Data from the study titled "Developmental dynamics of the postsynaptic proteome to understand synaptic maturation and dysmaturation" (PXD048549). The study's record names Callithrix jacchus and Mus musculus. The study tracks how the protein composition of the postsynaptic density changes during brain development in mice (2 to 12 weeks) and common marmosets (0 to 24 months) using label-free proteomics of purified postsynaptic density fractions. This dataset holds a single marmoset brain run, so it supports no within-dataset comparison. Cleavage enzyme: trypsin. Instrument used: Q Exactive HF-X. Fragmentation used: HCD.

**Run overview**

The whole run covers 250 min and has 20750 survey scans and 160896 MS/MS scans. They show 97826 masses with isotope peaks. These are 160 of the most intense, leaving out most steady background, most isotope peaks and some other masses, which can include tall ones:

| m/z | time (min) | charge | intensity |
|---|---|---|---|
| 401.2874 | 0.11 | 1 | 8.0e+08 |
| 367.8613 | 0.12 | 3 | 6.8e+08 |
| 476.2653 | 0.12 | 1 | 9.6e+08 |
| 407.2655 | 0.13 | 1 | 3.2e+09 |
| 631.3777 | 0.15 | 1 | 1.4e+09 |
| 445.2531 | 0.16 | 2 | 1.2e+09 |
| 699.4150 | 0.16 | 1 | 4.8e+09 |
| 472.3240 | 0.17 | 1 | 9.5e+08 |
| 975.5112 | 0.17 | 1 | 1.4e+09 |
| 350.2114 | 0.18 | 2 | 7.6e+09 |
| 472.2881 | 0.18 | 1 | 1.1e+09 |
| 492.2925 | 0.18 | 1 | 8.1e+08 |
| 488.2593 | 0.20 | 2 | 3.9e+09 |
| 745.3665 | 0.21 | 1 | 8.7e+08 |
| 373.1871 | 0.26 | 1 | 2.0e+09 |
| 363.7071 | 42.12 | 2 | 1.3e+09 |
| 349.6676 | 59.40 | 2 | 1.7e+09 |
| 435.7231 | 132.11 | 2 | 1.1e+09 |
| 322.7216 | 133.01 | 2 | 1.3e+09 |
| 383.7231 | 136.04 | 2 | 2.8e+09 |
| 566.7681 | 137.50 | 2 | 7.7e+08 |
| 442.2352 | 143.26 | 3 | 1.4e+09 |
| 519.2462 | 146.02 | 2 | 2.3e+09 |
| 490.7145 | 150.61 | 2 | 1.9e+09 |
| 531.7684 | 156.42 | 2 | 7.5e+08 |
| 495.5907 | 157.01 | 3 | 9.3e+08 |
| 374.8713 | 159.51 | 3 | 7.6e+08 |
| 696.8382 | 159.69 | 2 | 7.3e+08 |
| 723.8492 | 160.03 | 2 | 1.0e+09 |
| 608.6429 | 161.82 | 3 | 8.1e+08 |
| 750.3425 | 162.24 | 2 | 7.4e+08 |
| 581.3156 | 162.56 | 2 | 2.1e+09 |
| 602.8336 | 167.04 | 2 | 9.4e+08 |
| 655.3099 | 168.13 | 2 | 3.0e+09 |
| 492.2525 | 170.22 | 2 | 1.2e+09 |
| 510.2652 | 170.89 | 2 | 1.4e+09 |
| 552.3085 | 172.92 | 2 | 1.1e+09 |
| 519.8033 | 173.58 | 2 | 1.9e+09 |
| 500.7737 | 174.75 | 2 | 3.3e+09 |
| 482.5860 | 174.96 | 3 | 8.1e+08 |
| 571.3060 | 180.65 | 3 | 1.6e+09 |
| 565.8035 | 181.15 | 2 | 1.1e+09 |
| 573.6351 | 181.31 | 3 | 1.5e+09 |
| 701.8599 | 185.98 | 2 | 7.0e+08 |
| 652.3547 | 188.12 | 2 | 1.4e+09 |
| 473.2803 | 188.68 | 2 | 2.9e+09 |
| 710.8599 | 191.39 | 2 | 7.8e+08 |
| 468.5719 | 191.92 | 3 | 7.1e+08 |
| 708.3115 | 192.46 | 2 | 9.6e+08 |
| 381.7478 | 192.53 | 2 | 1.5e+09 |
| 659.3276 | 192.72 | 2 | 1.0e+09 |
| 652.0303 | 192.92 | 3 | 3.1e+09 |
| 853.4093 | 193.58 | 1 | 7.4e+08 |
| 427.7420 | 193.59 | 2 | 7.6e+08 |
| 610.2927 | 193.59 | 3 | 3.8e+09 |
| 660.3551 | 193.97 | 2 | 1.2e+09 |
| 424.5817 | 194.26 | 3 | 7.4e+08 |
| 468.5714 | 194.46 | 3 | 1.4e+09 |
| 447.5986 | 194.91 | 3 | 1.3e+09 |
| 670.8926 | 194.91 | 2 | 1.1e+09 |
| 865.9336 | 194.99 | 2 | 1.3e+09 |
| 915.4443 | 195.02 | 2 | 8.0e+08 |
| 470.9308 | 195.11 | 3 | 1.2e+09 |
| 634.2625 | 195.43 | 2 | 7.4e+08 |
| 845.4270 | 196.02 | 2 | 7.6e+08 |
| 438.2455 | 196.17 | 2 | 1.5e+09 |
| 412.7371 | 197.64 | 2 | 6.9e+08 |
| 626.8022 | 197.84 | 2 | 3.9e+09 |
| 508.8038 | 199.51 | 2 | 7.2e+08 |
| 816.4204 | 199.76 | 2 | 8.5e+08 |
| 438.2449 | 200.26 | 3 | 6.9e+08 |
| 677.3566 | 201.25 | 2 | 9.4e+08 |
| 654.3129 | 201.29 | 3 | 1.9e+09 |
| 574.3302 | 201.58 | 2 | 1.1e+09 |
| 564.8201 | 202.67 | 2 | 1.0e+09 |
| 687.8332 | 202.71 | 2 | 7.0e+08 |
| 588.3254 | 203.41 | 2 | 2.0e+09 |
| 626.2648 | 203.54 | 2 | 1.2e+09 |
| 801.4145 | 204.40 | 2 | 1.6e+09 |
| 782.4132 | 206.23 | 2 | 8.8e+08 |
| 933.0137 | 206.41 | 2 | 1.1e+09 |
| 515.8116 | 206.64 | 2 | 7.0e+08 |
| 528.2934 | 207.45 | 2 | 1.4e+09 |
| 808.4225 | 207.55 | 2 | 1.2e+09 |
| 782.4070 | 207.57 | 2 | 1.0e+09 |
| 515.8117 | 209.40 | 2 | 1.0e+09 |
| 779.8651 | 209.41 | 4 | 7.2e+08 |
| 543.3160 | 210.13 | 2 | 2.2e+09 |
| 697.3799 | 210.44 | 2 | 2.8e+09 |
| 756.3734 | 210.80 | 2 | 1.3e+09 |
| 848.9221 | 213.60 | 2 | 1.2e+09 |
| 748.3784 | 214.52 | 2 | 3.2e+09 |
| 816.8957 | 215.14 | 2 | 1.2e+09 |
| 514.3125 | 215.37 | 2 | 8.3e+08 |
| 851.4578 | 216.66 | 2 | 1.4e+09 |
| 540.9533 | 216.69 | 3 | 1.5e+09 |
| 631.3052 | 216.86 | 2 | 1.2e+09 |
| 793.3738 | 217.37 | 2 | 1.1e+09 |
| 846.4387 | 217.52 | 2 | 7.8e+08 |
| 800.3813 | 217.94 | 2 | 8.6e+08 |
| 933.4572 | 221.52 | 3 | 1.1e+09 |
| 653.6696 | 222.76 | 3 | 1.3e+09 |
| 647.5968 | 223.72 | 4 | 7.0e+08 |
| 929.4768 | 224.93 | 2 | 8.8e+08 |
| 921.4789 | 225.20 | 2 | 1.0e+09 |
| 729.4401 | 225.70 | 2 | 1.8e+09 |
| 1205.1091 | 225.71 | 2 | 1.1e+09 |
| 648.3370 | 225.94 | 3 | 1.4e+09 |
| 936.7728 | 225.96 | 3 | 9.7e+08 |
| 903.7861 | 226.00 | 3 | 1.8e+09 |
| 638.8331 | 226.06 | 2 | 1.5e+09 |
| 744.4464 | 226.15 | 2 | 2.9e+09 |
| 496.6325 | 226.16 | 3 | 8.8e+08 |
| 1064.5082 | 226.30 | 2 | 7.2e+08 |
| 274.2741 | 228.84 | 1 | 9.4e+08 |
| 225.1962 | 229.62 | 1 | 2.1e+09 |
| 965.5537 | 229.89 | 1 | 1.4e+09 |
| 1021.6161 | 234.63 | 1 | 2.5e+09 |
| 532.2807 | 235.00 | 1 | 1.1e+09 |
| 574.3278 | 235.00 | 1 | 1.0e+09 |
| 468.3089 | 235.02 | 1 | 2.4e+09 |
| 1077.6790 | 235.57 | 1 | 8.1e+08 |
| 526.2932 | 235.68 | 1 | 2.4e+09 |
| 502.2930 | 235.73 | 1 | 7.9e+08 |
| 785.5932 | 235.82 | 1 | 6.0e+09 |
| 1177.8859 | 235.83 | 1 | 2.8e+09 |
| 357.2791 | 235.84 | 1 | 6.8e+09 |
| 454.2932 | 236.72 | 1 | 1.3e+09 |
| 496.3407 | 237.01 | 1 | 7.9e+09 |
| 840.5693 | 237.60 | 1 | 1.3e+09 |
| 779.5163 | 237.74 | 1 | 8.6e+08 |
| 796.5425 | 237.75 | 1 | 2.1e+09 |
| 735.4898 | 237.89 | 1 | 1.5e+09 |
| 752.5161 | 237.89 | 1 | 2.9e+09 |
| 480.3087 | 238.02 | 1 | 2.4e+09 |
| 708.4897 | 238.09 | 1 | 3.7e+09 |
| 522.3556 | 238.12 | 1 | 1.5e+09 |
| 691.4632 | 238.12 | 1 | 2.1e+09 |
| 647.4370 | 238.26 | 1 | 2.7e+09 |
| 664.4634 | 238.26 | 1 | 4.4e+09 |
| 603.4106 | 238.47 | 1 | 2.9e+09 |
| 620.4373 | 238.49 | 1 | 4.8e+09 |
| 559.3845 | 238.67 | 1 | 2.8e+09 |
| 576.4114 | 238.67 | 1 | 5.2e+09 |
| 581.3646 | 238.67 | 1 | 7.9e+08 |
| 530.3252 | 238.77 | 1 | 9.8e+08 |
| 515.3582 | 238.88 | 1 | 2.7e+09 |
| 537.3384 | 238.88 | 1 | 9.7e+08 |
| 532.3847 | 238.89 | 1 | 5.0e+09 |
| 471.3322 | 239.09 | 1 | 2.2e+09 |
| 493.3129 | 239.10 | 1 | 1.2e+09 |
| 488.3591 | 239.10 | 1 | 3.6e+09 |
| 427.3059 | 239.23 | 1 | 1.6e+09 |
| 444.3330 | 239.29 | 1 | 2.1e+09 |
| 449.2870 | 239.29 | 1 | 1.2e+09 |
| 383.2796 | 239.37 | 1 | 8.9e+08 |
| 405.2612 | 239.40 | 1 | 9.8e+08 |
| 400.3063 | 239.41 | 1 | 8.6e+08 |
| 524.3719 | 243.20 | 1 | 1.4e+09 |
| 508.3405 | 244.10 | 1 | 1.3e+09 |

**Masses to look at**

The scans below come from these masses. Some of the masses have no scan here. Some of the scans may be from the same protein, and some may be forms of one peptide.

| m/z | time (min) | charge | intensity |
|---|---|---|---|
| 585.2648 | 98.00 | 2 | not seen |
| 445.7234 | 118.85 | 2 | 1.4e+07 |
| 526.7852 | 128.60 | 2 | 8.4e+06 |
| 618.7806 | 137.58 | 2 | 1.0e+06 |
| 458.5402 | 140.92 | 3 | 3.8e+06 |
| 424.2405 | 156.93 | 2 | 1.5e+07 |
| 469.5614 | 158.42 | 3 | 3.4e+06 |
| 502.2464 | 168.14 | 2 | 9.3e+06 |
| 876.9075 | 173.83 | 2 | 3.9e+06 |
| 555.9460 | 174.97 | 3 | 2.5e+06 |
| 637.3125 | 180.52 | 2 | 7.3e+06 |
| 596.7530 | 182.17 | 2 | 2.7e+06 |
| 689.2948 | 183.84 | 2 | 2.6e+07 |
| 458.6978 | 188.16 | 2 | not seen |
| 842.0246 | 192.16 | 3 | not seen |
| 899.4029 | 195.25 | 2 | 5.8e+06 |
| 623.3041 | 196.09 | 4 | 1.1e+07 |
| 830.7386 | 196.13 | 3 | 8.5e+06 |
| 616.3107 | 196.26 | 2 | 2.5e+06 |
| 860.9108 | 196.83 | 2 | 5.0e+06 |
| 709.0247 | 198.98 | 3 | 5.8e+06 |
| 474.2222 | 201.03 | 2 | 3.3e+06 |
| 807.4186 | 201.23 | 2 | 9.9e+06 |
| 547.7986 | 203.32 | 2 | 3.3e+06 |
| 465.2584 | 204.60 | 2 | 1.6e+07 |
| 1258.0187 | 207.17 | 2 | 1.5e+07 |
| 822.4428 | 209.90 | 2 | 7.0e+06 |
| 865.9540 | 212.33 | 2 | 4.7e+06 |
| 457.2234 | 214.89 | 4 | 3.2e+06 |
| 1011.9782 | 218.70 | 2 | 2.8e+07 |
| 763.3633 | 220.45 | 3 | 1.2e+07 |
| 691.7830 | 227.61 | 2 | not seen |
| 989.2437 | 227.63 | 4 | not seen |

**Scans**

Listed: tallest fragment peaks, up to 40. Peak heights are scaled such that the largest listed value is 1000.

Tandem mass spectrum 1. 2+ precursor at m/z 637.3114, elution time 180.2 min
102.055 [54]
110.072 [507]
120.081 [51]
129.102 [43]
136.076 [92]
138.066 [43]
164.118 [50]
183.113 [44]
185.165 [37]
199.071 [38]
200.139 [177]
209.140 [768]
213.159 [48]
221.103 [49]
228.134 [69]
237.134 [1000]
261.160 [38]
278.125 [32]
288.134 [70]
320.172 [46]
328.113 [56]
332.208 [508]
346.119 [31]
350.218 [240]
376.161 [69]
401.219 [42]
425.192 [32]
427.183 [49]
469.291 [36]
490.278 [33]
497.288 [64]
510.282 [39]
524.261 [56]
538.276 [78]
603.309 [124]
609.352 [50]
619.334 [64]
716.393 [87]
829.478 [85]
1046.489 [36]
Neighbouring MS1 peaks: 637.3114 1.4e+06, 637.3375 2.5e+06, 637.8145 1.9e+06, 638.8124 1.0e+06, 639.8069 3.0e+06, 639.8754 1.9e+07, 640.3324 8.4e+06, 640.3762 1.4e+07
Best hit: no peptide assigned

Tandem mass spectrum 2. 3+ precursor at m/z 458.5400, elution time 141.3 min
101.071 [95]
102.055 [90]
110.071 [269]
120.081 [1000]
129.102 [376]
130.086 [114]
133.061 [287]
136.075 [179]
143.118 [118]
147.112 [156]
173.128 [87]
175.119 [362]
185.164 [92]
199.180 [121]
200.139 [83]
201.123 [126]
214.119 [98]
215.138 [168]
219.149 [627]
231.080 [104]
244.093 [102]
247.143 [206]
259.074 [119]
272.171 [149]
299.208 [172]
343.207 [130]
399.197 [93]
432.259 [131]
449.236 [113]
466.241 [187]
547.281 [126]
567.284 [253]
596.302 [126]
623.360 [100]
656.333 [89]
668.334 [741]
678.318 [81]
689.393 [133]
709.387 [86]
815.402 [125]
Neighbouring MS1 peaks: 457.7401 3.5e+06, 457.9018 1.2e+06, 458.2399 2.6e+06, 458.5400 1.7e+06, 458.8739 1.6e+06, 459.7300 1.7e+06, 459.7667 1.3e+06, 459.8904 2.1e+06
Best hit: DQPC[Carboxymethyl]YIFHHR [confident]
Source protein: Large ribosomal subunit protein mL37 (MRPL37, F7IMU9)
Peak identities: 175.12 is y1 | 449.24 is y3 | 596.30 is y4 | 709.39 is y5 | 244.09 is b2 | 101.07 is imm(Q) | 110.07 is imm(H) | 120.08 is imm(F) | 136.08 is imm(Y)

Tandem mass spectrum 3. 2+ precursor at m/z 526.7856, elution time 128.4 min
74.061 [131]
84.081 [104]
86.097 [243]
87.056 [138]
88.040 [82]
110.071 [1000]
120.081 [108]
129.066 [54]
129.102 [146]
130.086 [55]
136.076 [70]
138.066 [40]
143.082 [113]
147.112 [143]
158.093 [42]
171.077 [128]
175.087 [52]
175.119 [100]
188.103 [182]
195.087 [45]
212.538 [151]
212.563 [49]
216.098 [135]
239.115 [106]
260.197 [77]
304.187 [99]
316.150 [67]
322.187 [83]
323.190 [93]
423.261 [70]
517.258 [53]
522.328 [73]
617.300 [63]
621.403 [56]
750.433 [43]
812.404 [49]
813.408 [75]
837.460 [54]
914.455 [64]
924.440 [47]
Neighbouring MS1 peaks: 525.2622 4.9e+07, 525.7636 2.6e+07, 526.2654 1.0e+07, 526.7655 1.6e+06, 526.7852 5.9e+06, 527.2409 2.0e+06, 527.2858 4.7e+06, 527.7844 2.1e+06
Best hit: NTSEVVYLK [confident]
Source protein: Discs large MAGUK scaffold protein 2 (DLG2, A0A8J8YGJ9)
Peak identities: 147.11 is y1 | 260.20 is y2 | 423.26 is y3 | 522.33 is y4 | 621.40 is y5 | 750.43 is y6 | 837.46 is y7 | 216.10 is b2 | 129.10 is y1-H2O | 130.09 is y1-NH3 | 87.06 is a1 | 188.10 is a2 | 316.15 is int SEV | 74.06 is imm(T) | 84.08 is imm(K-NH3) | 86.10 is imm(L/I) | 136.08 is imm(Y)

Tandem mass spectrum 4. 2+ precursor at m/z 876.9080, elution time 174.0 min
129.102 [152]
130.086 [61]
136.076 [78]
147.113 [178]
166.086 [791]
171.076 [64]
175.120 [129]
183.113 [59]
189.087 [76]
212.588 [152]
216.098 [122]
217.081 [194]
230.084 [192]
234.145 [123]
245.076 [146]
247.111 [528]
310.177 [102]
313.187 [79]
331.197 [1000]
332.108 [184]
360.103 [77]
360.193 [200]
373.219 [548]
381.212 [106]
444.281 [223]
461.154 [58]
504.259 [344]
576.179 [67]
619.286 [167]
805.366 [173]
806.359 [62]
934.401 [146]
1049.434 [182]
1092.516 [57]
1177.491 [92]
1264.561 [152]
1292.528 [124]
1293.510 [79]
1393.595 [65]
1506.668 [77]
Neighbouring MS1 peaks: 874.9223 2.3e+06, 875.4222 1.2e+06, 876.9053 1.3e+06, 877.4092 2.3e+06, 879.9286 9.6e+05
Best hit: VM[Oxidation]LEGDSEEM[Oxidation]GVIPSK [confident]
Source protein: Discs large MAGUK scaffold protein 2 (DLG2, A0A8J8YGJ9)
Peak identities: 147.11 is y1 | 234.15 is y2 | 331.20 is y3 | 444.28 is y4 | 1092.52 is y10 | 1264.56 is y12 | 247.11 is b2 | 360.19 is b3 | 129.10 is y1-H2O | 130.09 is y1-NH3 | 313.19 is y3-H2O | 183.11 is b2-CH4SO | 332.11 is int DSE | 461.15 is int DSEE

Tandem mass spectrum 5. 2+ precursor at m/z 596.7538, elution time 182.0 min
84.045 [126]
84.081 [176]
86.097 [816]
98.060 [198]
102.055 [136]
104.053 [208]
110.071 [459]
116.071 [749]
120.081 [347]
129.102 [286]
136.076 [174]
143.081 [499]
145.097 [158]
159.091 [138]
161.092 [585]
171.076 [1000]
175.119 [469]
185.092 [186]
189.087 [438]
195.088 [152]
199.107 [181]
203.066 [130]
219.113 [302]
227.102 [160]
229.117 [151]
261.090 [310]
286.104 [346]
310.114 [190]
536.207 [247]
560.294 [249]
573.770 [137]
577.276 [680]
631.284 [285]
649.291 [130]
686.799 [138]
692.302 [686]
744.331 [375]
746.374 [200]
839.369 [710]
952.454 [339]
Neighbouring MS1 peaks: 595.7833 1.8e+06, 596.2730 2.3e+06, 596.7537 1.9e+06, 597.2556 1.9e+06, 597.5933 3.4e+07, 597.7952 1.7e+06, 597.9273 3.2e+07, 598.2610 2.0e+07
Best hit: SDDEWWQAR [leaning]
Source protein: Discs large MAGUK scaffold protein 2 (DLG2, A0A8J8YGJ9) (or a close relative), if the peptide is right
Peak identities: 175.12 is y1 | 560.29 is y4 | 746.37 is y5 | 203.07 is b2 | 84.05 is imm(E-H2O) | 102.06 is imm(E) | 159.09 is imm(W)

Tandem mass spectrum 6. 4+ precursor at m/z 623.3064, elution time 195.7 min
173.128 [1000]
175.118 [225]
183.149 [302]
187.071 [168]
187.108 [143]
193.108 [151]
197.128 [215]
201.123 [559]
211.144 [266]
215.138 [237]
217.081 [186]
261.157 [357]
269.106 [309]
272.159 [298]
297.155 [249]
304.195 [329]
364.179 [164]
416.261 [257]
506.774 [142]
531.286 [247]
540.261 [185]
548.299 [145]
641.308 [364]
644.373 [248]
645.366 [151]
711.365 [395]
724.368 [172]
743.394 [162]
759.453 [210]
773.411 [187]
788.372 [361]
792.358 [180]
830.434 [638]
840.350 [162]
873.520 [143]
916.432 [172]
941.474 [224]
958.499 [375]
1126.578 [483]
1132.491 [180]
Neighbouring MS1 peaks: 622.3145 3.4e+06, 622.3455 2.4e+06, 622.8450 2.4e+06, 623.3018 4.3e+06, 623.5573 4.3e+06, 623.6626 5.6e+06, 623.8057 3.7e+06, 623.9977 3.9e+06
Best hit: HMLIDDDYTRPPEPVYSTVNK [fairly confident]
Source protein: Discs large MAGUK scaffold protein 2 (DLG2, A0A8J8YGJ9)
Peak identities: 261.16 is y2 | 548.30 is y5 | 711.37 is y6 | 269.11 is b2 | 840.35 is b7 | 792.36 is b13²⁺ | 364.18 is b3-H2O

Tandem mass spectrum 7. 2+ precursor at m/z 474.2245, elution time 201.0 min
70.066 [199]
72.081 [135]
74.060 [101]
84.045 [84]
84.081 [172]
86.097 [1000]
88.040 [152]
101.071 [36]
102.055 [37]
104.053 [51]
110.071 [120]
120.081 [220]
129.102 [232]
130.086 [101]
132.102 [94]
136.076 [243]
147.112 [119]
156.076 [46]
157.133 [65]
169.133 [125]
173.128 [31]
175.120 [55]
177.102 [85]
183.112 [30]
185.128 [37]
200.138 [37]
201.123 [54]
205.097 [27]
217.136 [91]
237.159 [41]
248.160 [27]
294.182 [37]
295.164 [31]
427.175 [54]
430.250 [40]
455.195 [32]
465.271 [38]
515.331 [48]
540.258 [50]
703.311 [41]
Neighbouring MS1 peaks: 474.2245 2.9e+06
Best hit: IMTFC[Carboxymethyl]FK [fairly confident]
Source protein: Neurofibromin (NF1, A0A8I4A5L1)
Peak identities: 147.11 is y1 | 294.18 is y2 | 455.20 is y3 | 703.31 is y5 | 129.10 is y1-H2O | 130.09 is y1-NH3 | 217.14 is a2 | 74.06 is imm(T) | 84.08 is imm(K-NH3) | 86.10 is imm(L/I) | 104.05 is imm(M) | 120.08 is imm(F)

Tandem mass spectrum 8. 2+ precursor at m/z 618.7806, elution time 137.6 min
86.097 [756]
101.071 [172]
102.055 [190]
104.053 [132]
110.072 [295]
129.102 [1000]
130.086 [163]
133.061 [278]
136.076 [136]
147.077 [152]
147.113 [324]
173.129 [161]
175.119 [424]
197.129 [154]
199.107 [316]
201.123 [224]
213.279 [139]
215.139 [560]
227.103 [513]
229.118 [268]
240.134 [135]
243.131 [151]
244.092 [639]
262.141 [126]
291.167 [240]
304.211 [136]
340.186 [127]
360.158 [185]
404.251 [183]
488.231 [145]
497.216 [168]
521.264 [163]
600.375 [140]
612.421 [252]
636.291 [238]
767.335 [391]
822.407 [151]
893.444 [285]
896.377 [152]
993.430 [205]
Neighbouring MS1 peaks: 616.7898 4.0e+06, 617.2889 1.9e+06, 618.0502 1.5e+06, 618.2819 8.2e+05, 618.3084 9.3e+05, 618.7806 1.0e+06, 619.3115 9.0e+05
Best hit: ELPEMDATSSR with an M+1 precursor [confident]
Source protein: C-Jun-amino-terminal kinase-interacting protein 3 (MAPK8IP3, U3D4M5)
Peak identities: 175.12 is y1 | 521.26 is y5 | 636.29 is y6 | 767.34 is y7 | 896.38 is y8 | 993.43 is y9 | 497.22 is y9²⁺ | 243.13 is b2 | 340.19 is b3 | 102.06 is a1 | 215.14 is a2 | 86.10 is imm(L/I) | 104.05 is imm(M)

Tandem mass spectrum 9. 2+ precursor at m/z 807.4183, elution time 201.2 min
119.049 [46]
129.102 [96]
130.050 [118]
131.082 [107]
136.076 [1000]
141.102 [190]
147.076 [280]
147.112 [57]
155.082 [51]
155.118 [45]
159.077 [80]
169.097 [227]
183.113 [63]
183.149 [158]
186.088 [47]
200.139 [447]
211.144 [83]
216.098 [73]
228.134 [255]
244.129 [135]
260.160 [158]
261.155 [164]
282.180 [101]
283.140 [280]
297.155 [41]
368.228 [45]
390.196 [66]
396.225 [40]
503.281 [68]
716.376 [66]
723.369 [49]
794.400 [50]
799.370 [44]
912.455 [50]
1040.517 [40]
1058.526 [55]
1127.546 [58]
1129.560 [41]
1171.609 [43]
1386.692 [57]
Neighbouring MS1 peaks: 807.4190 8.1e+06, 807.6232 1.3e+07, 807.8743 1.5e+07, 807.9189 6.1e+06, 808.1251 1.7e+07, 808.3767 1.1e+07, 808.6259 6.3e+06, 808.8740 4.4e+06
Best hit: NLSQIENVHGYVLQ [fairly confident]
Source protein: Discs large MAGUK scaffold protein 2 (DLG2, A0A8J8YGJ9)
Peak identities: 147.08 is y1 | 260.16 is y2 | 716.38 is y6 | 1058.53 is y9 | 1171.61 is y10 | 1386.69 is y12 | 228.13 is b2 | 130.05 is y1-NH3 | 912.46 is y8-NH3 | 1040.52 is y9-H2O | 297.16 is b3-H2O | 200.14 is a2 | 216.10 is int SQ | 136.08 is imm(Y)

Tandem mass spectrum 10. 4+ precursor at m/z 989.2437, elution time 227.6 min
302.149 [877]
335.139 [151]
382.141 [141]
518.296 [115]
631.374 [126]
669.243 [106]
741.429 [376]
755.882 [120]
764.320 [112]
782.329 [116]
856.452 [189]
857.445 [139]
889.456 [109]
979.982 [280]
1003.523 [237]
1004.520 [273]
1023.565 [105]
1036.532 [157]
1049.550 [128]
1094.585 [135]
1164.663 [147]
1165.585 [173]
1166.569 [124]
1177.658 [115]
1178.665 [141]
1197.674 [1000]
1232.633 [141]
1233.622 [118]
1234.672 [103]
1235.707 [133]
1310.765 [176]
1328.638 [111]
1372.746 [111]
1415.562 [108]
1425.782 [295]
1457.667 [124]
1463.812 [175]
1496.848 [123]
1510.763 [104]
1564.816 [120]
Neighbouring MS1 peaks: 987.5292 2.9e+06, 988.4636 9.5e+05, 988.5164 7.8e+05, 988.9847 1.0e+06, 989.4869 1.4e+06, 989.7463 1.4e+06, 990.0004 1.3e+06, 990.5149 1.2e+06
Best hit: ASPAPIIVN[Deamidated]TDTLDTIPYVNGTEIEYEFEEITLER [tentative]
Source protein: Discs large MAGUK scaffold protein 2 (DLG2, A0A8J8YGJ9), if the peptide is right
Peak identities: 518.30 is y4 | 631.37 is y5 | 889.46 is y7 | 1036.53 is y8 | 1165.59 is y9 | 1328.64 is y10 | 1457.67 is y11 | 1510.76 is b15

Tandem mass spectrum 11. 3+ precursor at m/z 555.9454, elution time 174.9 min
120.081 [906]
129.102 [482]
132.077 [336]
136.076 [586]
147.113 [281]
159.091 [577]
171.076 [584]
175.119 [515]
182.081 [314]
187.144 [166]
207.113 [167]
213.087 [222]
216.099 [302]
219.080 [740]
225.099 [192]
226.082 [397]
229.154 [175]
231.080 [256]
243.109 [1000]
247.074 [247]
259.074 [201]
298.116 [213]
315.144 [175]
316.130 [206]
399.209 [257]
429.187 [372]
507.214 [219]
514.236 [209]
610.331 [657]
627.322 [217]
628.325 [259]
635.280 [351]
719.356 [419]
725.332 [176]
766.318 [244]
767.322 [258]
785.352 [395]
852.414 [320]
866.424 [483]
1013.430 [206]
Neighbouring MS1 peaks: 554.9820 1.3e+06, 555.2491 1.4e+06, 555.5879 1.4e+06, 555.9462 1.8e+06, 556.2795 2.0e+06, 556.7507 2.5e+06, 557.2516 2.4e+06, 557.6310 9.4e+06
Best hit: WELSQPDSIPQHTK [tentative]
Source protein: Neurofibromin (NF1, A0A8I4A5L1), if the peptide is right
Peak identities: 147.11 is y1 | 610.33 is y5 | 316.13 is b2 | 129.10 is y1-H2O | 298.12 is b2-H2O | 159.09 is imm(W)

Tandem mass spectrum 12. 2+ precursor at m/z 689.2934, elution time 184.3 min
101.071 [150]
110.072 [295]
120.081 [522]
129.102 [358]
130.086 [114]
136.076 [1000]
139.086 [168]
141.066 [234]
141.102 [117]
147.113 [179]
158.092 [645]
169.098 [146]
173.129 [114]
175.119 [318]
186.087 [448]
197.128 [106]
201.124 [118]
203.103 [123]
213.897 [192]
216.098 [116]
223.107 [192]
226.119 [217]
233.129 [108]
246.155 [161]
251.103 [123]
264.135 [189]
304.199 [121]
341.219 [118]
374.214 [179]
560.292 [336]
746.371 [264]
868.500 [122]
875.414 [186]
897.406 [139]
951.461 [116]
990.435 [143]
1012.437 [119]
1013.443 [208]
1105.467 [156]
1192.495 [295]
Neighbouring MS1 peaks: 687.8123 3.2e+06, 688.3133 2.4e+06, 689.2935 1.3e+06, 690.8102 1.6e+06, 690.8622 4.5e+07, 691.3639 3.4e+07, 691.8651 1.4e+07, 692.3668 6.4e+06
Best hit: NASDDEWWQAR [confident]
Source protein: Discs large MAGUK scaffold protein 2 (DLG2, A0A8J8YGJ9) (or a close relative)
Peak identities: 175.12 is y1 | 246.16 is y2 | 374.21 is y3 | 560.29 is y4 | 746.37 is y5 | 875.41 is y6 | 990.44 is y7 | 1105.47 is y8 | 1192.50 is y9 | 186.09 is b2 | 158.09 is a2 | 101.07 is imm(Q)

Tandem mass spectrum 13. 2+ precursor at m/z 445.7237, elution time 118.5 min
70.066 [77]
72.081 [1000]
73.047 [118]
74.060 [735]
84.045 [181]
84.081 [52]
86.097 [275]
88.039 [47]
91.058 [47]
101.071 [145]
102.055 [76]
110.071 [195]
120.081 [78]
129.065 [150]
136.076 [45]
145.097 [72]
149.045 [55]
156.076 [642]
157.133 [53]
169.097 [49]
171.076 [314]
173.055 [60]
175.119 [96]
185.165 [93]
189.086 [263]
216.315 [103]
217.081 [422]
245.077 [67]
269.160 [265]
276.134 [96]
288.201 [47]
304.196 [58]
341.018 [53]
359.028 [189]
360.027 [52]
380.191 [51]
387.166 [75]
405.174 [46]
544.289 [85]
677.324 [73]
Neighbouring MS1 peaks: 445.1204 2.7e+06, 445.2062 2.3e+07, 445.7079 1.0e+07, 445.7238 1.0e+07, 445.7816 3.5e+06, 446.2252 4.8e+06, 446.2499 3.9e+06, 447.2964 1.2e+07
Best hit: VNDC[Carboxymethyl]ILR [fairly confident]
Source protein: Discs large MAGUK scaffold protein 2 (DLG2, A0A8J8YGJ9) (or a close relative)
Peak identities: 175.12 is y1 | 288.20 is y2 | 677.32 is y5 | 544.29 is y4-H2O | 72.08 is imm(V) | 86.10 is imm(L/I) | 88.04 is imm(D)

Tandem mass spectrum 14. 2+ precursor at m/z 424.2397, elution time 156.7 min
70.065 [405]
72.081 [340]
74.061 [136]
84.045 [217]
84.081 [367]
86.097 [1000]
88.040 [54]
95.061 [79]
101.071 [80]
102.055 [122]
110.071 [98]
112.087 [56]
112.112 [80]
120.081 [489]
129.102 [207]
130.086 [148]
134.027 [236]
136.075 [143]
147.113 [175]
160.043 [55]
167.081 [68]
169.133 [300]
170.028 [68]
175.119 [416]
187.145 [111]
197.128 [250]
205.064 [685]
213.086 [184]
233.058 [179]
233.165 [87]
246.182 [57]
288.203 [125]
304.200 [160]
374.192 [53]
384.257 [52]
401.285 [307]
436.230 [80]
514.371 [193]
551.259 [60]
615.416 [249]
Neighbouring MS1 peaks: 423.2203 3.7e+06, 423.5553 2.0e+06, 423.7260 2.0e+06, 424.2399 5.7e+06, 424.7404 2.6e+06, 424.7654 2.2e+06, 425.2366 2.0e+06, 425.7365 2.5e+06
Best hit: AC[Carboxymethyl]TILLR [confident]
Source protein: T-complex protein 1 subunit gamma (LOC100412770, A0A2R8MNH6)
Peak identities: 175.12 is y1 | 288.20 is y2 | 401.29 is y3 | 514.37 is y4 | 615.42 is y5 | 233.06 is b2 | 384.26 is y3-NH3 | 205.06 is a2 | 74.06 is imm(T) | 86.10 is imm(L/I) | 112.09 is imm(R-NH3)

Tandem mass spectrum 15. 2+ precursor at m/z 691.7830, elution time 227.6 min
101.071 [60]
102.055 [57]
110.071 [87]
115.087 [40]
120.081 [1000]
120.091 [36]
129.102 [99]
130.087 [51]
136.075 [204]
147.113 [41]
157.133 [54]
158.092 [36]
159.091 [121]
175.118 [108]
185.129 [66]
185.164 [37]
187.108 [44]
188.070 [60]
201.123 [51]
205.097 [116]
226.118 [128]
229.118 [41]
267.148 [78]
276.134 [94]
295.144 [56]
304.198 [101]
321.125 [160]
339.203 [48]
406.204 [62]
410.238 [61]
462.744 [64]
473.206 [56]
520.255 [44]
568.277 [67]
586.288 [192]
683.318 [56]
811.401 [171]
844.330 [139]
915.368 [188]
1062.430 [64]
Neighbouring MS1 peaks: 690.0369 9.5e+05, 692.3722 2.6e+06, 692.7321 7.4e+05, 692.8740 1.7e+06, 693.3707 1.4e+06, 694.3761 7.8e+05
Best hit: [Acetyl]-MFFAC[Carboxymethyl]YC[Carboxymethyl]ALR [confident]
Source protein: Discs large MAGUK scaffold protein 2 (DLG2, A0A8J8YGJ9)
Peak identities: 175.12 is y1 | 520.26 is y4 | 683.32 is y5 | 844.33 is y6 | 915.37 is y7 | 1062.43 is y8 | 321.13 is b2 | 158.09 is y1-NH3 | 157.13 is int AL-CO | 185.13 is int AL | 267.15 is int FF-CO | 295.14 is int FF | 120.08 is imm(F) | 136.08 is imm(Y)

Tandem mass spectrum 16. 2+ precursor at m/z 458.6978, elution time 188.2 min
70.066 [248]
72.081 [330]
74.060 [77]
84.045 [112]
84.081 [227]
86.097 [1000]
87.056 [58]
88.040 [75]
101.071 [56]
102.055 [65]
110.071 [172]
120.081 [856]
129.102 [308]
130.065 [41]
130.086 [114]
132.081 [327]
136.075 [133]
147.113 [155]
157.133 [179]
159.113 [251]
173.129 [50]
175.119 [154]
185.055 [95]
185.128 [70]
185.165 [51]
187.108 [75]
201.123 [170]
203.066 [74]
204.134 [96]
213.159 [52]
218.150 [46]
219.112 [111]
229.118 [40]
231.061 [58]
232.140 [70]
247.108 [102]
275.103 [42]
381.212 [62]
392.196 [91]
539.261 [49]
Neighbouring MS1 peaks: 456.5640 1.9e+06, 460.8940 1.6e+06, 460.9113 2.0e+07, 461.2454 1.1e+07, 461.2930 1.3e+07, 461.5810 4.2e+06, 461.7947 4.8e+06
Best hit: DDFFGMGK [confident]
Source protein: C-Jun-amino-terminal kinase-interacting protein 3 (MAPK8IP3, U3D4M5)
Peak identities: 147.11 is y1 | 204.13 is y2 | 392.20 is y4 | 539.26 is y5 | 231.06 is b2 | 129.10 is y1-H2O | 130.09 is y1-NH3 | 187.11 is y2-NH3 | 88.04 is a1 | 203.07 is a2 | 84.08 is imm(K-NH3) | 120.08 is imm(F)

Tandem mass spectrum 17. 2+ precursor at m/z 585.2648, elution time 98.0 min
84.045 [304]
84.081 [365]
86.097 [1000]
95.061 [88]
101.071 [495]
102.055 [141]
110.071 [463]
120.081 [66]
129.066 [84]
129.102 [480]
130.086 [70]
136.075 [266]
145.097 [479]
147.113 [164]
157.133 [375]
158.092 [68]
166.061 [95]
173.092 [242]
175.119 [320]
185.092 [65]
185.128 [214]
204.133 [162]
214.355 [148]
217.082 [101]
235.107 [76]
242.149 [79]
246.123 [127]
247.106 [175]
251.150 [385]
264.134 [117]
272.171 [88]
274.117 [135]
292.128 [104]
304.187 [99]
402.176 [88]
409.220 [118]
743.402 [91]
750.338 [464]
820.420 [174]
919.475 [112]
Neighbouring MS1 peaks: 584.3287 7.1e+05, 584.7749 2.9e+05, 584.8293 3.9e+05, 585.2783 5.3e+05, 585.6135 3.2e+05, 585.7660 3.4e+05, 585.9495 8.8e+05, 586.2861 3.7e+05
Best hit: QYQPEDYAR [confident]
Source protein: Discs large MAGUK scaffold protein 2 (DLG2, A0A8J8YGJ9)
Peak identities: 175.12 is y1 | 409.22 is y3 | 750.34 is y6 | 292.13 is b2 | 158.09 is y1-NH3 | 274.12 is b2-H2O | 402.18 is b3-H2O | 101.07 is a1 | 264.13 is a2 | 84.05 is imm(E-H2O) | 102.06 is imm(E) | 136.08 is imm(Y)

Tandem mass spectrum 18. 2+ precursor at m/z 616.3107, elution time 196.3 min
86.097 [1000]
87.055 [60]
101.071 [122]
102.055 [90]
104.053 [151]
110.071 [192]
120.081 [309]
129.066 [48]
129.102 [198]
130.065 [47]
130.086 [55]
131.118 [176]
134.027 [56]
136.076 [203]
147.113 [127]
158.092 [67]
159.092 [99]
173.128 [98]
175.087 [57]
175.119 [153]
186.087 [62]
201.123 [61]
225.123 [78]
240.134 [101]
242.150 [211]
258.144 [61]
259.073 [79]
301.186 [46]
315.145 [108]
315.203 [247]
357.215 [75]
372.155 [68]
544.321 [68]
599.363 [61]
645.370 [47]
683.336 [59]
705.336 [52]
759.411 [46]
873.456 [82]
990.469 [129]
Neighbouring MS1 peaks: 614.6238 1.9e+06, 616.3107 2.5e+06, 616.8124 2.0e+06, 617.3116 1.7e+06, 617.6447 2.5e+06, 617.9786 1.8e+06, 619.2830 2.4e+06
Best hit: LQAC[Carboxymethyl]GWSLPAK [fairly confident]
Source protein: C-Jun-amino-terminal kinase-interacting protein 3 (MAPK8IP3, U3D4M5)
Peak identities: 147.11 is y1 | 315.20 is y3 | 990.47 is y9 | 242.15 is b2 | 129.10 is y1-H2O | 130.09 is y1-NH3 | 201.12 is y2-NH3 | 225.12 is b2-NH3 | 86.10 is imm(L/I) | 101.07 is imm(Q) | 159.09 is imm(W)
Looks chimeric with: EKVPC[Carboxymethyl]ILMNNTQQLR, 3+, precursor 615.65. Ions: 175.12 is y1 | 258.14 is b2 | 357.22 is b3 | 544.32 is y4 | 645.37 is y5 | 759.41 is y6 | 873.46 is y7

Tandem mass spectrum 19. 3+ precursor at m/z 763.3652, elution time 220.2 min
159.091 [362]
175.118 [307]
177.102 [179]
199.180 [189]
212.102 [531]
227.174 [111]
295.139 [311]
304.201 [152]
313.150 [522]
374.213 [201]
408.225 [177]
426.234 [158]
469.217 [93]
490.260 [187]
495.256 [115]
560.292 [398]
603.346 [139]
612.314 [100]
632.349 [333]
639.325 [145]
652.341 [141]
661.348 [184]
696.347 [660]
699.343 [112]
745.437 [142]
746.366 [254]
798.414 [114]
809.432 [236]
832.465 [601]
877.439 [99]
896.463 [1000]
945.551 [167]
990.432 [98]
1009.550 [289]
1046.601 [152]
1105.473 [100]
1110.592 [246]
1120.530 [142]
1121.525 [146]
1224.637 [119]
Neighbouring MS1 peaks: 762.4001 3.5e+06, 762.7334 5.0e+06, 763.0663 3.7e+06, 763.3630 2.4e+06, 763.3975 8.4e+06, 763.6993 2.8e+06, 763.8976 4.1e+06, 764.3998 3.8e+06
Compared with scan 12, this peptide measures about 910.50 Da heavier. The peaks in common include scan 12's y1, y3, y4, y5, y7 and y8.
Best hit: YGDILHVINASDDEWWQAR [fairly confident]
Source protein: Discs large MAGUK scaffold protein 2 (DLG2, A0A8J8YGJ9) (or a close relative)
Peak identities: 175.12 is y1 | 374.21 is y3 | 560.29 is y4 | 746.37 is y5 | 990.43 is y7 | 1105.47 is y8 | 699.34 is b6 | 798.41 is b7 | 159.09 is imm(W)
Looks chimeric with: LLALDGHLYAVGGEC[Carboxymethyl]LLSVER, 3+, precursor 762.73. Ions: 227.17 is b2 | 490.26 is y4 | 603.35 is y5 | 877.44 is y7 | 1120.53 is y10

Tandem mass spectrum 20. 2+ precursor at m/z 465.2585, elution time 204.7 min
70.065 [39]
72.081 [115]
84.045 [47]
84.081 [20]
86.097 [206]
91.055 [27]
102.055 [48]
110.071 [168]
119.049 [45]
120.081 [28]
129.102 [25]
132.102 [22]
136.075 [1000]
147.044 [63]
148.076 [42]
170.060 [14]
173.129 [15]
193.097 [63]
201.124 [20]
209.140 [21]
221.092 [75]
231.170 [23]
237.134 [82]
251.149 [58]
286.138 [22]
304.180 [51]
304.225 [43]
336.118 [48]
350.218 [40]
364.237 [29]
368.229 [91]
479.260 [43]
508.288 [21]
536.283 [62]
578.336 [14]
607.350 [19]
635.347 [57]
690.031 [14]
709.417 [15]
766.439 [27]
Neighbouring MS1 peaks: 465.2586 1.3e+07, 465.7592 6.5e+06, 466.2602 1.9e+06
Best hit: YGDILHVI [leaning]
Source protein: Discs large MAGUK scaffold protein 2 (DLG2, A0A8J8YGJ9) (or a close relative), if the peptide is right
Peak identities: 132.10 is y1 | 231.17 is y2 | 368.23 is y3 | 709.42 is y6 | 766.44 is y7 | 221.09 is b2 | 336.12 is b3 | 350.22 is y3-H2O | 193.10 is a2 | 209.14 is int HV-CO | 237.13 is int HV | 251.15 is int LH | 286.14 is int GDI | 479.26 is int DILH | 72.08 is imm(V) | 86.10 is imm(L/I) | 110.07 is imm(H) | 136.08 is imm(Y)

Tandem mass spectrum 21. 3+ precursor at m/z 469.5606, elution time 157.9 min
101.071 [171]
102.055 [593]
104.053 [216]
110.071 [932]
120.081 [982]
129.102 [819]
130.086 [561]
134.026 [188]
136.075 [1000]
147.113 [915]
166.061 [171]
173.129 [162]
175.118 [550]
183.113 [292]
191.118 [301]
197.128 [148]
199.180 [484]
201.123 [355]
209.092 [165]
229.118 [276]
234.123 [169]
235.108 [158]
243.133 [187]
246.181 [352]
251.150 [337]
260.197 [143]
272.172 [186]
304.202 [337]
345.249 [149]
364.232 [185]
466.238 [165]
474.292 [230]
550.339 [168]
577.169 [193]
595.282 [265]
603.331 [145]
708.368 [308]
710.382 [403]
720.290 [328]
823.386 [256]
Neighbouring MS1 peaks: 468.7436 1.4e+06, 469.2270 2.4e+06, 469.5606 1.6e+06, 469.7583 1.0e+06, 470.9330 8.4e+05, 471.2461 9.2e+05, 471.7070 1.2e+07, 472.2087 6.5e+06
Best hit: LIHC[Carboxymethyl]YDEEVVK with an M+1 precursor [confident]
Source protein: C-Jun-amino-terminal kinase-interacting protein 3 (MAPK8IP3, U3D4M5)
Peak identities: 147.11 is y1 | 246.18 is y2 | 345.25 is y3 | 173.13 is y3²⁺ | 474.29 is y4 | 603.33 is y5 | 364.23 is b3 | 129.10 is y1-H2O | 130.09 is y1-NH3 | 199.18 is a2 | 577.17 is int HC[Carboxymethyl]YD | 102.06 is imm(E) | 110.07 is imm(H) | 136.08 is imm(Y)

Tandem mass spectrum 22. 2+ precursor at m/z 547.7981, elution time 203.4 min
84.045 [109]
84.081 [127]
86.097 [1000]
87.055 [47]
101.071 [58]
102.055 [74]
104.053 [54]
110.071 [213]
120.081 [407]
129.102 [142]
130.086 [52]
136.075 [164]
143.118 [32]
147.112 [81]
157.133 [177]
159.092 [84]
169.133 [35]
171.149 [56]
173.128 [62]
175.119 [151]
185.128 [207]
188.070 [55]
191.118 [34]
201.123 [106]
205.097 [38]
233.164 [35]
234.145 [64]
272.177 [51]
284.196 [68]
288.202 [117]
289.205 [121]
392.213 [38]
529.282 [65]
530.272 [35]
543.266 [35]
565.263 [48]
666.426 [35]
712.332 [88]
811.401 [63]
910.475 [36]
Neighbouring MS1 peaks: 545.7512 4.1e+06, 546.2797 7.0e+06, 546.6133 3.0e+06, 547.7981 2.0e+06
Best hit: ALVVFGC[Carboxymethyl]ISK [confident]
Source protein: Neurofibromin (NF1, A0A8I4A5L1)
Peak identities: 147.11 is y1 | 234.15 is y2 | 565.26 is y5 | 712.33 is y6 | 811.40 is y7 | 910.48 is y8 | 185.13 is b2 | 284.20 is b3 | 129.10 is y1-H2O | 130.09 is y1-NH3 | 157.13 is a2 | 173.13 is int IS-CO | 201.12 is int IS | 205.10 is int FG | 84.08 is imm(K-NH3) | 86.10 is imm(L/I) | 120.08 is imm(F)

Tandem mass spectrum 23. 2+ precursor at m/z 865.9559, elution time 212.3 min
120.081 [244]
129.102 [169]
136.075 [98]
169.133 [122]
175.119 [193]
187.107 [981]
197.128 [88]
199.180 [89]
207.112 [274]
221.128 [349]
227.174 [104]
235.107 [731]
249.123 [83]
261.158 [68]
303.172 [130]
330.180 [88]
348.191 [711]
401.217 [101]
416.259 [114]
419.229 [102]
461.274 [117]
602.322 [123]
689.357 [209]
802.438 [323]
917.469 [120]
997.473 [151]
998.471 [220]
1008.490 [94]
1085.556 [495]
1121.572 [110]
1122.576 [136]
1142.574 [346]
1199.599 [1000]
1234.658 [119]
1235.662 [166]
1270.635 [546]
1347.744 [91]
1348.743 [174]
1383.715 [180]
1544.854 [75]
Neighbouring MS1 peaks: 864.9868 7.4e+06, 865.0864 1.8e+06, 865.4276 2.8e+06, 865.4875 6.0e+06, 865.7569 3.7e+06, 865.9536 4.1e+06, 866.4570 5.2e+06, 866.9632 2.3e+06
Best hit: SFILAGGPADLSGELQR [confident]
Source protein: Discs large MAGUK scaffold protein 2 (DLG2, A0A8J8YGJ9)
Peak identities: 175.12 is y1 | 416.26 is y3 | 602.32 is y5 | 689.36 is y6 | 802.44 is y7 | 917.47 is y8 | 1085.56 is y10 | 1142.57 is y11 | 1199.60 is y12 | 1270.64 is y13 | 1383.72 is y14 | 235.11 is b2 | 348.19 is b3 | 461.27 is b4 | 330.18 is b3-H2O | 207.11 is a2 | 199.18 is int IL-CO | 227.17 is int IL | 261.16 is int FI | 120.08 is imm(F)

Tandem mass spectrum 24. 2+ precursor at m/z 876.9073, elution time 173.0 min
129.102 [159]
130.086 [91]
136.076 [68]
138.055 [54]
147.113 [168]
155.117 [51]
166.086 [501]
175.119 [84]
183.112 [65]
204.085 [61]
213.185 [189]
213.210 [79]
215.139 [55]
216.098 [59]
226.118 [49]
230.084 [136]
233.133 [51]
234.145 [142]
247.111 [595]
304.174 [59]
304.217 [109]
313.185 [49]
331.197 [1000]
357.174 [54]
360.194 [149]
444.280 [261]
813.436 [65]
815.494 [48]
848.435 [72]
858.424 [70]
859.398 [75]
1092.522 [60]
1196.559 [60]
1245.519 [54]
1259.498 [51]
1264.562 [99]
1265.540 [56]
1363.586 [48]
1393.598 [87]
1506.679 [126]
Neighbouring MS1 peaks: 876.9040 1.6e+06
Same precursor as scan 4. Shared peaks include scan 4's b2, b3, y1, y2, y3, y4, y10 and y12.
Best hit: VM[Oxidation]LEGDSEEM[Oxidation]GVIPSK [confident]
Source protein: Discs large MAGUK scaffold protein 2 (DLG2, A0A8J8YGJ9)
Peak identities: 147.11 is y1 | 234.15 is y2 | 331.20 is y3 | 444.28 is y4 | 1092.52 is y10 | 1264.56 is y12 | 247.11 is b2 | 360.19 is b3 | 129.10 is y1-H2O | 130.09 is y1-NH3 | 313.19 is y3-H2O | 183.11 is b2-CH4SO | 1245.52 is b12-CH4SO

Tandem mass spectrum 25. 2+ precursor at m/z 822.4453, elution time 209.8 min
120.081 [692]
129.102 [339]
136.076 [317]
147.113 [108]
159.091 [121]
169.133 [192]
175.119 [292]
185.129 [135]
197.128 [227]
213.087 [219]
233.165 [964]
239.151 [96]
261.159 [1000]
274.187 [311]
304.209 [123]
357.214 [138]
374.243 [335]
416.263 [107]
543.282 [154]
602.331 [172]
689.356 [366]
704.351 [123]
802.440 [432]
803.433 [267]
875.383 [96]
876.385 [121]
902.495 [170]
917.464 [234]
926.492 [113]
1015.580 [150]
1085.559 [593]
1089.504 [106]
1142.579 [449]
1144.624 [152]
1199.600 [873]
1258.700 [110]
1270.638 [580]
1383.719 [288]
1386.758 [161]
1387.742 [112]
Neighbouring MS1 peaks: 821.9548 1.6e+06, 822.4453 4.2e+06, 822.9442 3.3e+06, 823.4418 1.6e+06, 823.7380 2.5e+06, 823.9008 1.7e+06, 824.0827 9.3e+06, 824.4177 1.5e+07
Compared with scan 23, this peptide measures about 87.02 Da lighter. Shared peaks include that scan's y6, y7, y8, y10, y11, y12, y13 and y14. Moved by the same mass: scan 23's b4 to 374.24 (b3 here).
Best hit: FILAGGPADLSGELQR [confident]
Source protein: Discs large MAGUK scaffold protein 2 (DLG2, A0A8J8YGJ9)
Peak identities: 175.12 is y1 | 416.26 is y3 | 689.36 is y6 | 802.44 is y7 | 917.46 is y8 | 1085.56 is y10 | 543.28 is y10²⁺ | 1142.58 is y11 | 1199.60 is y12 | 1270.64 is y13 | 1383.72 is y14 | 261.16 is b2 | 374.24 is b3 | 233.17 is a2 | 185.13 is int LA | 120.08 is imm(F)

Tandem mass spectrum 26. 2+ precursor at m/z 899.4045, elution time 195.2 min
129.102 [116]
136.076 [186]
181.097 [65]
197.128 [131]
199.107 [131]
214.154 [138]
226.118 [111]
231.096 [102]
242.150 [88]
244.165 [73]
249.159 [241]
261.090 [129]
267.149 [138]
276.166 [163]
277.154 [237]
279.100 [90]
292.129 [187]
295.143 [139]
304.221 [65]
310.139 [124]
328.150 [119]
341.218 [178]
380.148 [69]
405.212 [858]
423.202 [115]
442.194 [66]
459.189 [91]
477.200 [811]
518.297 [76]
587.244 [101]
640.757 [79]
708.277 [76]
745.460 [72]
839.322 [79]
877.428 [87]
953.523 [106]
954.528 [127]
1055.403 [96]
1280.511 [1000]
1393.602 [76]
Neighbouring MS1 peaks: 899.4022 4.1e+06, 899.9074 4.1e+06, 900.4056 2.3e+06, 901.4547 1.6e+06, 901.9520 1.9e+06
Best hit: LYQIPQTDMAEC[Carboxymethyl]AEK [fairly confident]
Source protein: Neurofibromin (NF1, A0A8I4A5L1)
Peak identities: 708.28 is y6 | 839.32 is y7 | 1055.40 is y9 | 1280.51 is y11 | 640.76 is y11²⁺ | 1393.60 is y12 | 277.15 is b2 | 405.21 is b3 | 518.30 is b4 | 129.10 is y1-H2O | 249.16 is a2 | 214.15 is int QI-CO | 226.12 is int PQ | 242.15 is int QI | 292.13 is int YQ | 442.19 is int PQTD | 136.08 is imm(Y)

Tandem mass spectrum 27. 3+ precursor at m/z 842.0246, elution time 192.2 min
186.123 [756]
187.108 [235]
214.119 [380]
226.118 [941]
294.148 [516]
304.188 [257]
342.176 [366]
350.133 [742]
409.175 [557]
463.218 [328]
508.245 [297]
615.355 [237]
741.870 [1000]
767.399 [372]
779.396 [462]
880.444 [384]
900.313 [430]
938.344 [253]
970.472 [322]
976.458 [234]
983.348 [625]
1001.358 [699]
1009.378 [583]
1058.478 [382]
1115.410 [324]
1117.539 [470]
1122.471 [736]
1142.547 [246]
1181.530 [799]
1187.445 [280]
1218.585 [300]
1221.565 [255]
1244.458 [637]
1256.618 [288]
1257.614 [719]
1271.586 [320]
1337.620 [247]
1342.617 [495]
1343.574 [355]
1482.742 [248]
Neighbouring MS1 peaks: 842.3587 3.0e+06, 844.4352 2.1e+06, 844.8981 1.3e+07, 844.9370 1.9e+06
Best hit: HTQENC[Carboxymethyl]ETWGVN[Deamidated]GETGTLVDM[Oxidation]K [fairly confident]
Source protein: T-complex protein 1 subunit gamma (LOC100412770, A0A2R8MNH6)
Peak identities: 294.15 is y2 | 409.18 is y3 | 508.25 is y4 | 779.40 is y7 | 880.44 is y8 | 1181.53 is y11 | 1337.62 is y13 | 900.31 is b7 | 1001.36 is b8 | 1187.45 is b9 | 1244.46 is b10 | 1117.54 is y11-CH4SO | 983.35 is b8-H2O

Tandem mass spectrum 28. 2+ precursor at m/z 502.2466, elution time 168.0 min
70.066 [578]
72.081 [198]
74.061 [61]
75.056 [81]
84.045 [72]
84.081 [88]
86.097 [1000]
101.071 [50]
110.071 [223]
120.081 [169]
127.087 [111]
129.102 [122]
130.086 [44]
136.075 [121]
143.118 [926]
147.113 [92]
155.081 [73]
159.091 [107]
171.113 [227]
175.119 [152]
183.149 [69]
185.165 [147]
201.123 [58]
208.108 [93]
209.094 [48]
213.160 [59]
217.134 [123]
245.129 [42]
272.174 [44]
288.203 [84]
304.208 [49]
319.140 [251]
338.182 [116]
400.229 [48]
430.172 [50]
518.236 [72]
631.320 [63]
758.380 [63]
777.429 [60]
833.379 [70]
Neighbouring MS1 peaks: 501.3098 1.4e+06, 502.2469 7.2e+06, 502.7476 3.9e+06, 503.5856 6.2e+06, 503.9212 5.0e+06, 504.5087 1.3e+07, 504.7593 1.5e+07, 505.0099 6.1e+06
Best hit: GISDLAQHY [confident]
Source protein: T-complex protein 1 subunit gamma (LOC100412770, A0A2R8MNH6)
Peak identities: 319.14 is y2 | 518.24 is y4 | 631.32 is y5 | 833.38 is y7 | 171.11 is b2 | 430.17 is y3-NH3 | 143.12 is a2 | 201.12 is int IS | 84.05 is imm(Q-NH3) | 86.10 is imm(L/I) | 101.07 is imm(Q) | 110.07 is imm(H) | 136.08 is imm(Y)

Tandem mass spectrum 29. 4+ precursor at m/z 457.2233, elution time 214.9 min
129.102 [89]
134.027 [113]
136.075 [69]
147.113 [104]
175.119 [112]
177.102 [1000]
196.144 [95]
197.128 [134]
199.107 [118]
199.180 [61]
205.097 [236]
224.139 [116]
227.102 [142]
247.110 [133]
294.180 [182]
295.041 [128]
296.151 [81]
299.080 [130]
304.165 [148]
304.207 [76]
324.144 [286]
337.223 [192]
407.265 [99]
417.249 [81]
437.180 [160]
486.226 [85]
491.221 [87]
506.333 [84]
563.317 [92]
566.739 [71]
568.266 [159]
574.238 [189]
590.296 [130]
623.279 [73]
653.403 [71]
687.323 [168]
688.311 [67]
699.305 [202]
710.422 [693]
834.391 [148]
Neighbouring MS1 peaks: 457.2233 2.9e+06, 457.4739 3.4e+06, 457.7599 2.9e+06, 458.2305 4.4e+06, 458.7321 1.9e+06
Best hit: QLLPEIC[Carboxymethyl]HFLHTC[Carboxymethyl]R [confident]
Source protein: Neurofibromin (NF1, A0A8I4A5L1)
Peak identities: 175.12 is y1 | 437.18 is y3 | 574.24 is y4 | 687.32 is y5 | 834.39 is y6 | 486.23 is y7²⁺ | 566.74 is y8²⁺ | 623.28 is y9²⁺ | 491.22 is y11³⁺ | 224.14 is b2-H2O | 337.22 is b3-H2O | 563.32 is b5-H2O
Looks chimeric with: GFGFVLFK, 2+, precursor 457.76. Ions: 147.11 is y1 | 205.10 is b2 | 294.18 is y2 | 407.27 is y3 | 506.33 is y4 | 653.40 is y5 | 710.42 is y6

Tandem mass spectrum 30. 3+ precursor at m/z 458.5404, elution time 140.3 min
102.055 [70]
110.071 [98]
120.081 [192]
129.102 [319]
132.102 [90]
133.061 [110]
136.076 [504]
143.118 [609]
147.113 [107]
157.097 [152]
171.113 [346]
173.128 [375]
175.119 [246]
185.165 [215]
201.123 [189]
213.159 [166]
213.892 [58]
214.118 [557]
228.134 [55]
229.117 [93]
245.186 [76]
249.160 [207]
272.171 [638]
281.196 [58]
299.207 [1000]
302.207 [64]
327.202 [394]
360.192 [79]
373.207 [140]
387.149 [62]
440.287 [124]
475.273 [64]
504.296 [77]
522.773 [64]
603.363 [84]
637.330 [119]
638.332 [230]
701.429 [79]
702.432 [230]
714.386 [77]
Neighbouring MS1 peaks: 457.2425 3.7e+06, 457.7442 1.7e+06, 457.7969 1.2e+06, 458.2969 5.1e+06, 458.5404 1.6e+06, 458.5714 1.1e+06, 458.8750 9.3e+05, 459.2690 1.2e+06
Best hit: DQPC[Carboxymethyl]YIFHHR [tentative]
Source protein: Large ribosomal subunit protein mL37 (MRPL37, F7IMU9), if the peptide is right
Peak identities: 175.12 is y1 | 110.07 is imm(H) | 120.08 is imm(F) | 136.08 is imm(Y)

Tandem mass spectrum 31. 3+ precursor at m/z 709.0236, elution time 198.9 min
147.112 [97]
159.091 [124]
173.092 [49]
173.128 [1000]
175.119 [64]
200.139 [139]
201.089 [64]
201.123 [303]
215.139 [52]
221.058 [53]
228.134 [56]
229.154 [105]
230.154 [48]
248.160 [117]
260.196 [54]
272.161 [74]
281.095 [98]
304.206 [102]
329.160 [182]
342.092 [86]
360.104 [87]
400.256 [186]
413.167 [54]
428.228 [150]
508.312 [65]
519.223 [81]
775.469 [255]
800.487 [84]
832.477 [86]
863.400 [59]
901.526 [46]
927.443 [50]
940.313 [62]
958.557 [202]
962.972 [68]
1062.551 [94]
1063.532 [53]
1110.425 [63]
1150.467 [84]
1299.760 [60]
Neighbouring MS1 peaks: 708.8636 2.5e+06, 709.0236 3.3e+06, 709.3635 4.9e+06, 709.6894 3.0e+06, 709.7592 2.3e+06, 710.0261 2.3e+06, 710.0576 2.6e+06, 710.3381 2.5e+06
Best hit: SIAGGTDNPHIGDDPGIFITK [fairly confident]
Source protein: Discs large MAGUK scaffold protein 2 (DLG2, A0A8J8YGJ9)
Peak identities: 147.11 is y1 | 248.16 is y2 | 508.31 is y4 | 775.47 is y7 | 1062.55 is y10 | 962.97 is y19²⁺ | 201.12 is b2 | 272.16 is b3 | 173.13 is a2 | 215.14 is int IT

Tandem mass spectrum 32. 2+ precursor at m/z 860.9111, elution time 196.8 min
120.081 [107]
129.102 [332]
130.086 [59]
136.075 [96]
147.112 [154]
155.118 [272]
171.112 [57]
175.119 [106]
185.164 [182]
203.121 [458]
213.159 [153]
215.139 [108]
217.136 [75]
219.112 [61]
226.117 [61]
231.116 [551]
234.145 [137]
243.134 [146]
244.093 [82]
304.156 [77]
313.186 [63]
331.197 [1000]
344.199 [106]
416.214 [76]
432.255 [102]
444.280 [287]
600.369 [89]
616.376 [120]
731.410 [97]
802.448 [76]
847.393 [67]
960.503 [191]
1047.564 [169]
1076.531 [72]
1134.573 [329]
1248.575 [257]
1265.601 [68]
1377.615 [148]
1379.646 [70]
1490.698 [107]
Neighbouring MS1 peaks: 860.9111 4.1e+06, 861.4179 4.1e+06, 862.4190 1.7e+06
Against scan 24, this peptide measures about 31.99 Da lighter. The peaks in common include that scan's y1, y2, y3 and y4.
Best hit: VMLEGDSEEMGVIPSK [confident]
Source protein: Discs large MAGUK scaffold protein 2 (DLG2, A0A8J8YGJ9)
Peak identities: 147.11 is y1 | 234.15 is y2 | 331.20 is y3 | 444.28 is y4 | 600.37 is y6 | 731.41 is y7 | 1076.53 is y10 | 1248.58 is y12 | 1377.62 is y13 | 1490.70 is y14 | 231.12 is b2 | 344.20 is b3 | 129.10 is y1-H2O | 130.09 is y1-NH3 | 313.19 is y3-H2O | 203.12 is a2 | 185.16 is int VI-CO | 213.16 is int VI | 215.14 is int LE-CO | 243.13 is int LE

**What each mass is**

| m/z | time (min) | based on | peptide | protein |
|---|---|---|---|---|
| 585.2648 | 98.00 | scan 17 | QYQPEDYAR | DLG2 |
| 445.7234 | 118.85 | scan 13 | VNDC[Carboxymethyl]ILR | DLG2 (or a close relative) |
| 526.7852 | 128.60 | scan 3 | NTSEVVYLK | DLG2 |
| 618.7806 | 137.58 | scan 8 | ELPEMDATSSR with an M+1 precursor | MAPK8IP3 |
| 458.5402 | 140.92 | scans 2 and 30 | DQPC[Carboxymethyl]YIFHHR | MRPL37 |
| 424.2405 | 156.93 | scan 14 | AC[Carboxymethyl]TILLR | T-complex protein 1 subunit gamma (A0A2R8MNH6) |
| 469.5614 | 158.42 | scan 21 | LIHC[Carboxymethyl]YDEEVVK with an M+1 precursor | MAPK8IP3 |
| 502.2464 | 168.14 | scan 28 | GISDLAQHY | T-complex protein 1 subunit gamma (A0A2R8MNH6) |
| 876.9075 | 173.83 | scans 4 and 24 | VM[Oxidation]LEGDSEEM[Oxidation]GVIPSK | DLG2 |
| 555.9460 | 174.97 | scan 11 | WELSQPDSIPQHTK (uncertain) | NF1, if the peptide is right |
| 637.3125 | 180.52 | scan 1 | unknown | - |
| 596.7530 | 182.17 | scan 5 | SDDEWWQAR (uncertain) | DLG2 (or a close relative), if the peptide is right |
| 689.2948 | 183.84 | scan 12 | NASDDEWWQAR | DLG2 (or a close relative) |
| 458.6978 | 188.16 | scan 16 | DDFFGMGK | MAPK8IP3 |
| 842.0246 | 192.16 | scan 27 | HTQENC[Carboxymethyl]ETWGVN[Deamidated]GETGTLVDM[Oxidation]K | T-complex protein 1 subunit gamma (A0A2R8MNH6) |
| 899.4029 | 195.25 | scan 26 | LYQIPQTDMAEC[Carboxymethyl]AEK | NF1 |
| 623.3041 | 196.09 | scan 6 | HMLIDDDYTRPPEPVYSTVNK | DLG2 |
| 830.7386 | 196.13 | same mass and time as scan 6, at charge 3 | HMLIDDDYTRPPEPVYSTVNK | DLG2 |
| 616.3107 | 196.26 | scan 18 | LQAC[Carboxymethyl]GWSLPAK | MAPK8IP3 |
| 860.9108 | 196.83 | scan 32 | VMLEGDSEEMGVIPSK | DLG2 |
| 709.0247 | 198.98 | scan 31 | SIAGGTDNPHIGDDPGIFITK | DLG2 |
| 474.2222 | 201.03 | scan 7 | IMTFC[Carboxymethyl]FK | NF1 |
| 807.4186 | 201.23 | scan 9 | NLSQIENVHGYVLQ | DLG2 |
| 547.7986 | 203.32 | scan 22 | ALVVFGC[Carboxymethyl]ISK | NF1 |
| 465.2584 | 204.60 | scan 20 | YGDILHVI (uncertain) | DLG2 (or a close relative), if the peptide is right |
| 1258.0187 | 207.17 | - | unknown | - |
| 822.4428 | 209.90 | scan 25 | FILAGGPADLSGELQR | DLG2 |
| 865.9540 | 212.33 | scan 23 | SFILAGGPADLSGELQR | DLG2 |
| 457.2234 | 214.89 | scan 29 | QLLPEIC[Carboxymethyl]HFLHTC[Carboxymethyl]R | NF1 |
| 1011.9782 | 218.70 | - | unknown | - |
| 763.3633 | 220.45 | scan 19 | YGDILHVINASDDEWWQAR | DLG2 (or a close relative) |
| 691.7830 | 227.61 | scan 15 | [Acetyl]-MFFAC[Carboxymethyl]YC[Carboxymethyl]ALR | DLG2 |
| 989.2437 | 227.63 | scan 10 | ASPAPIIVN[Deamidated]TDTLDTIPYVNGTEIEYEFEEITLER (uncertain) | DLG2, if the peptide is right |

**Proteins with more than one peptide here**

- Scans 3, 4, 6, 9, 12, 13, 15, 17, 19, 23, 24, 25, 31 and 32: 12 peptides of Discs large MAGUK scaffold protein 2 (DLG2, A0A8J8YGJ9). These scans cover residues 1-10, 48-61, 111-131, 146-152, 267-275, 333-353, 447-463, 499-507, 564-582 and 584-599 of its 870 residues. 3 of the peptides could also come from a close relative. Scans 5, 10 and 20 may belong here too.
- Scans 7, 22, 26 and 29: 4 peptides of Neurofibromin (NF1, A0A8I4A5L1). These scans cover residues 112-125, 234-248, 1294-1300 and 2258-2267 of its 2867 residues. Scan 11 may belong here too.
- Scans 8, 16, 18 and 21: 4 peptides of C-Jun-amino-terminal kinase-interacting protein 3 (MAPK8IP3, U3D4M5). These scans cover residues 43-53, 423-430, 673-683 and 774-784 of its 1348 residues.
- Scans 14, 27 and 28: 3 peptides of T-complex protein 1 subunit gamma (LOC100412770, A0A2R8MNH6). These scans cover residues 501-509, 577-583 and 676-697 of its 751 residues.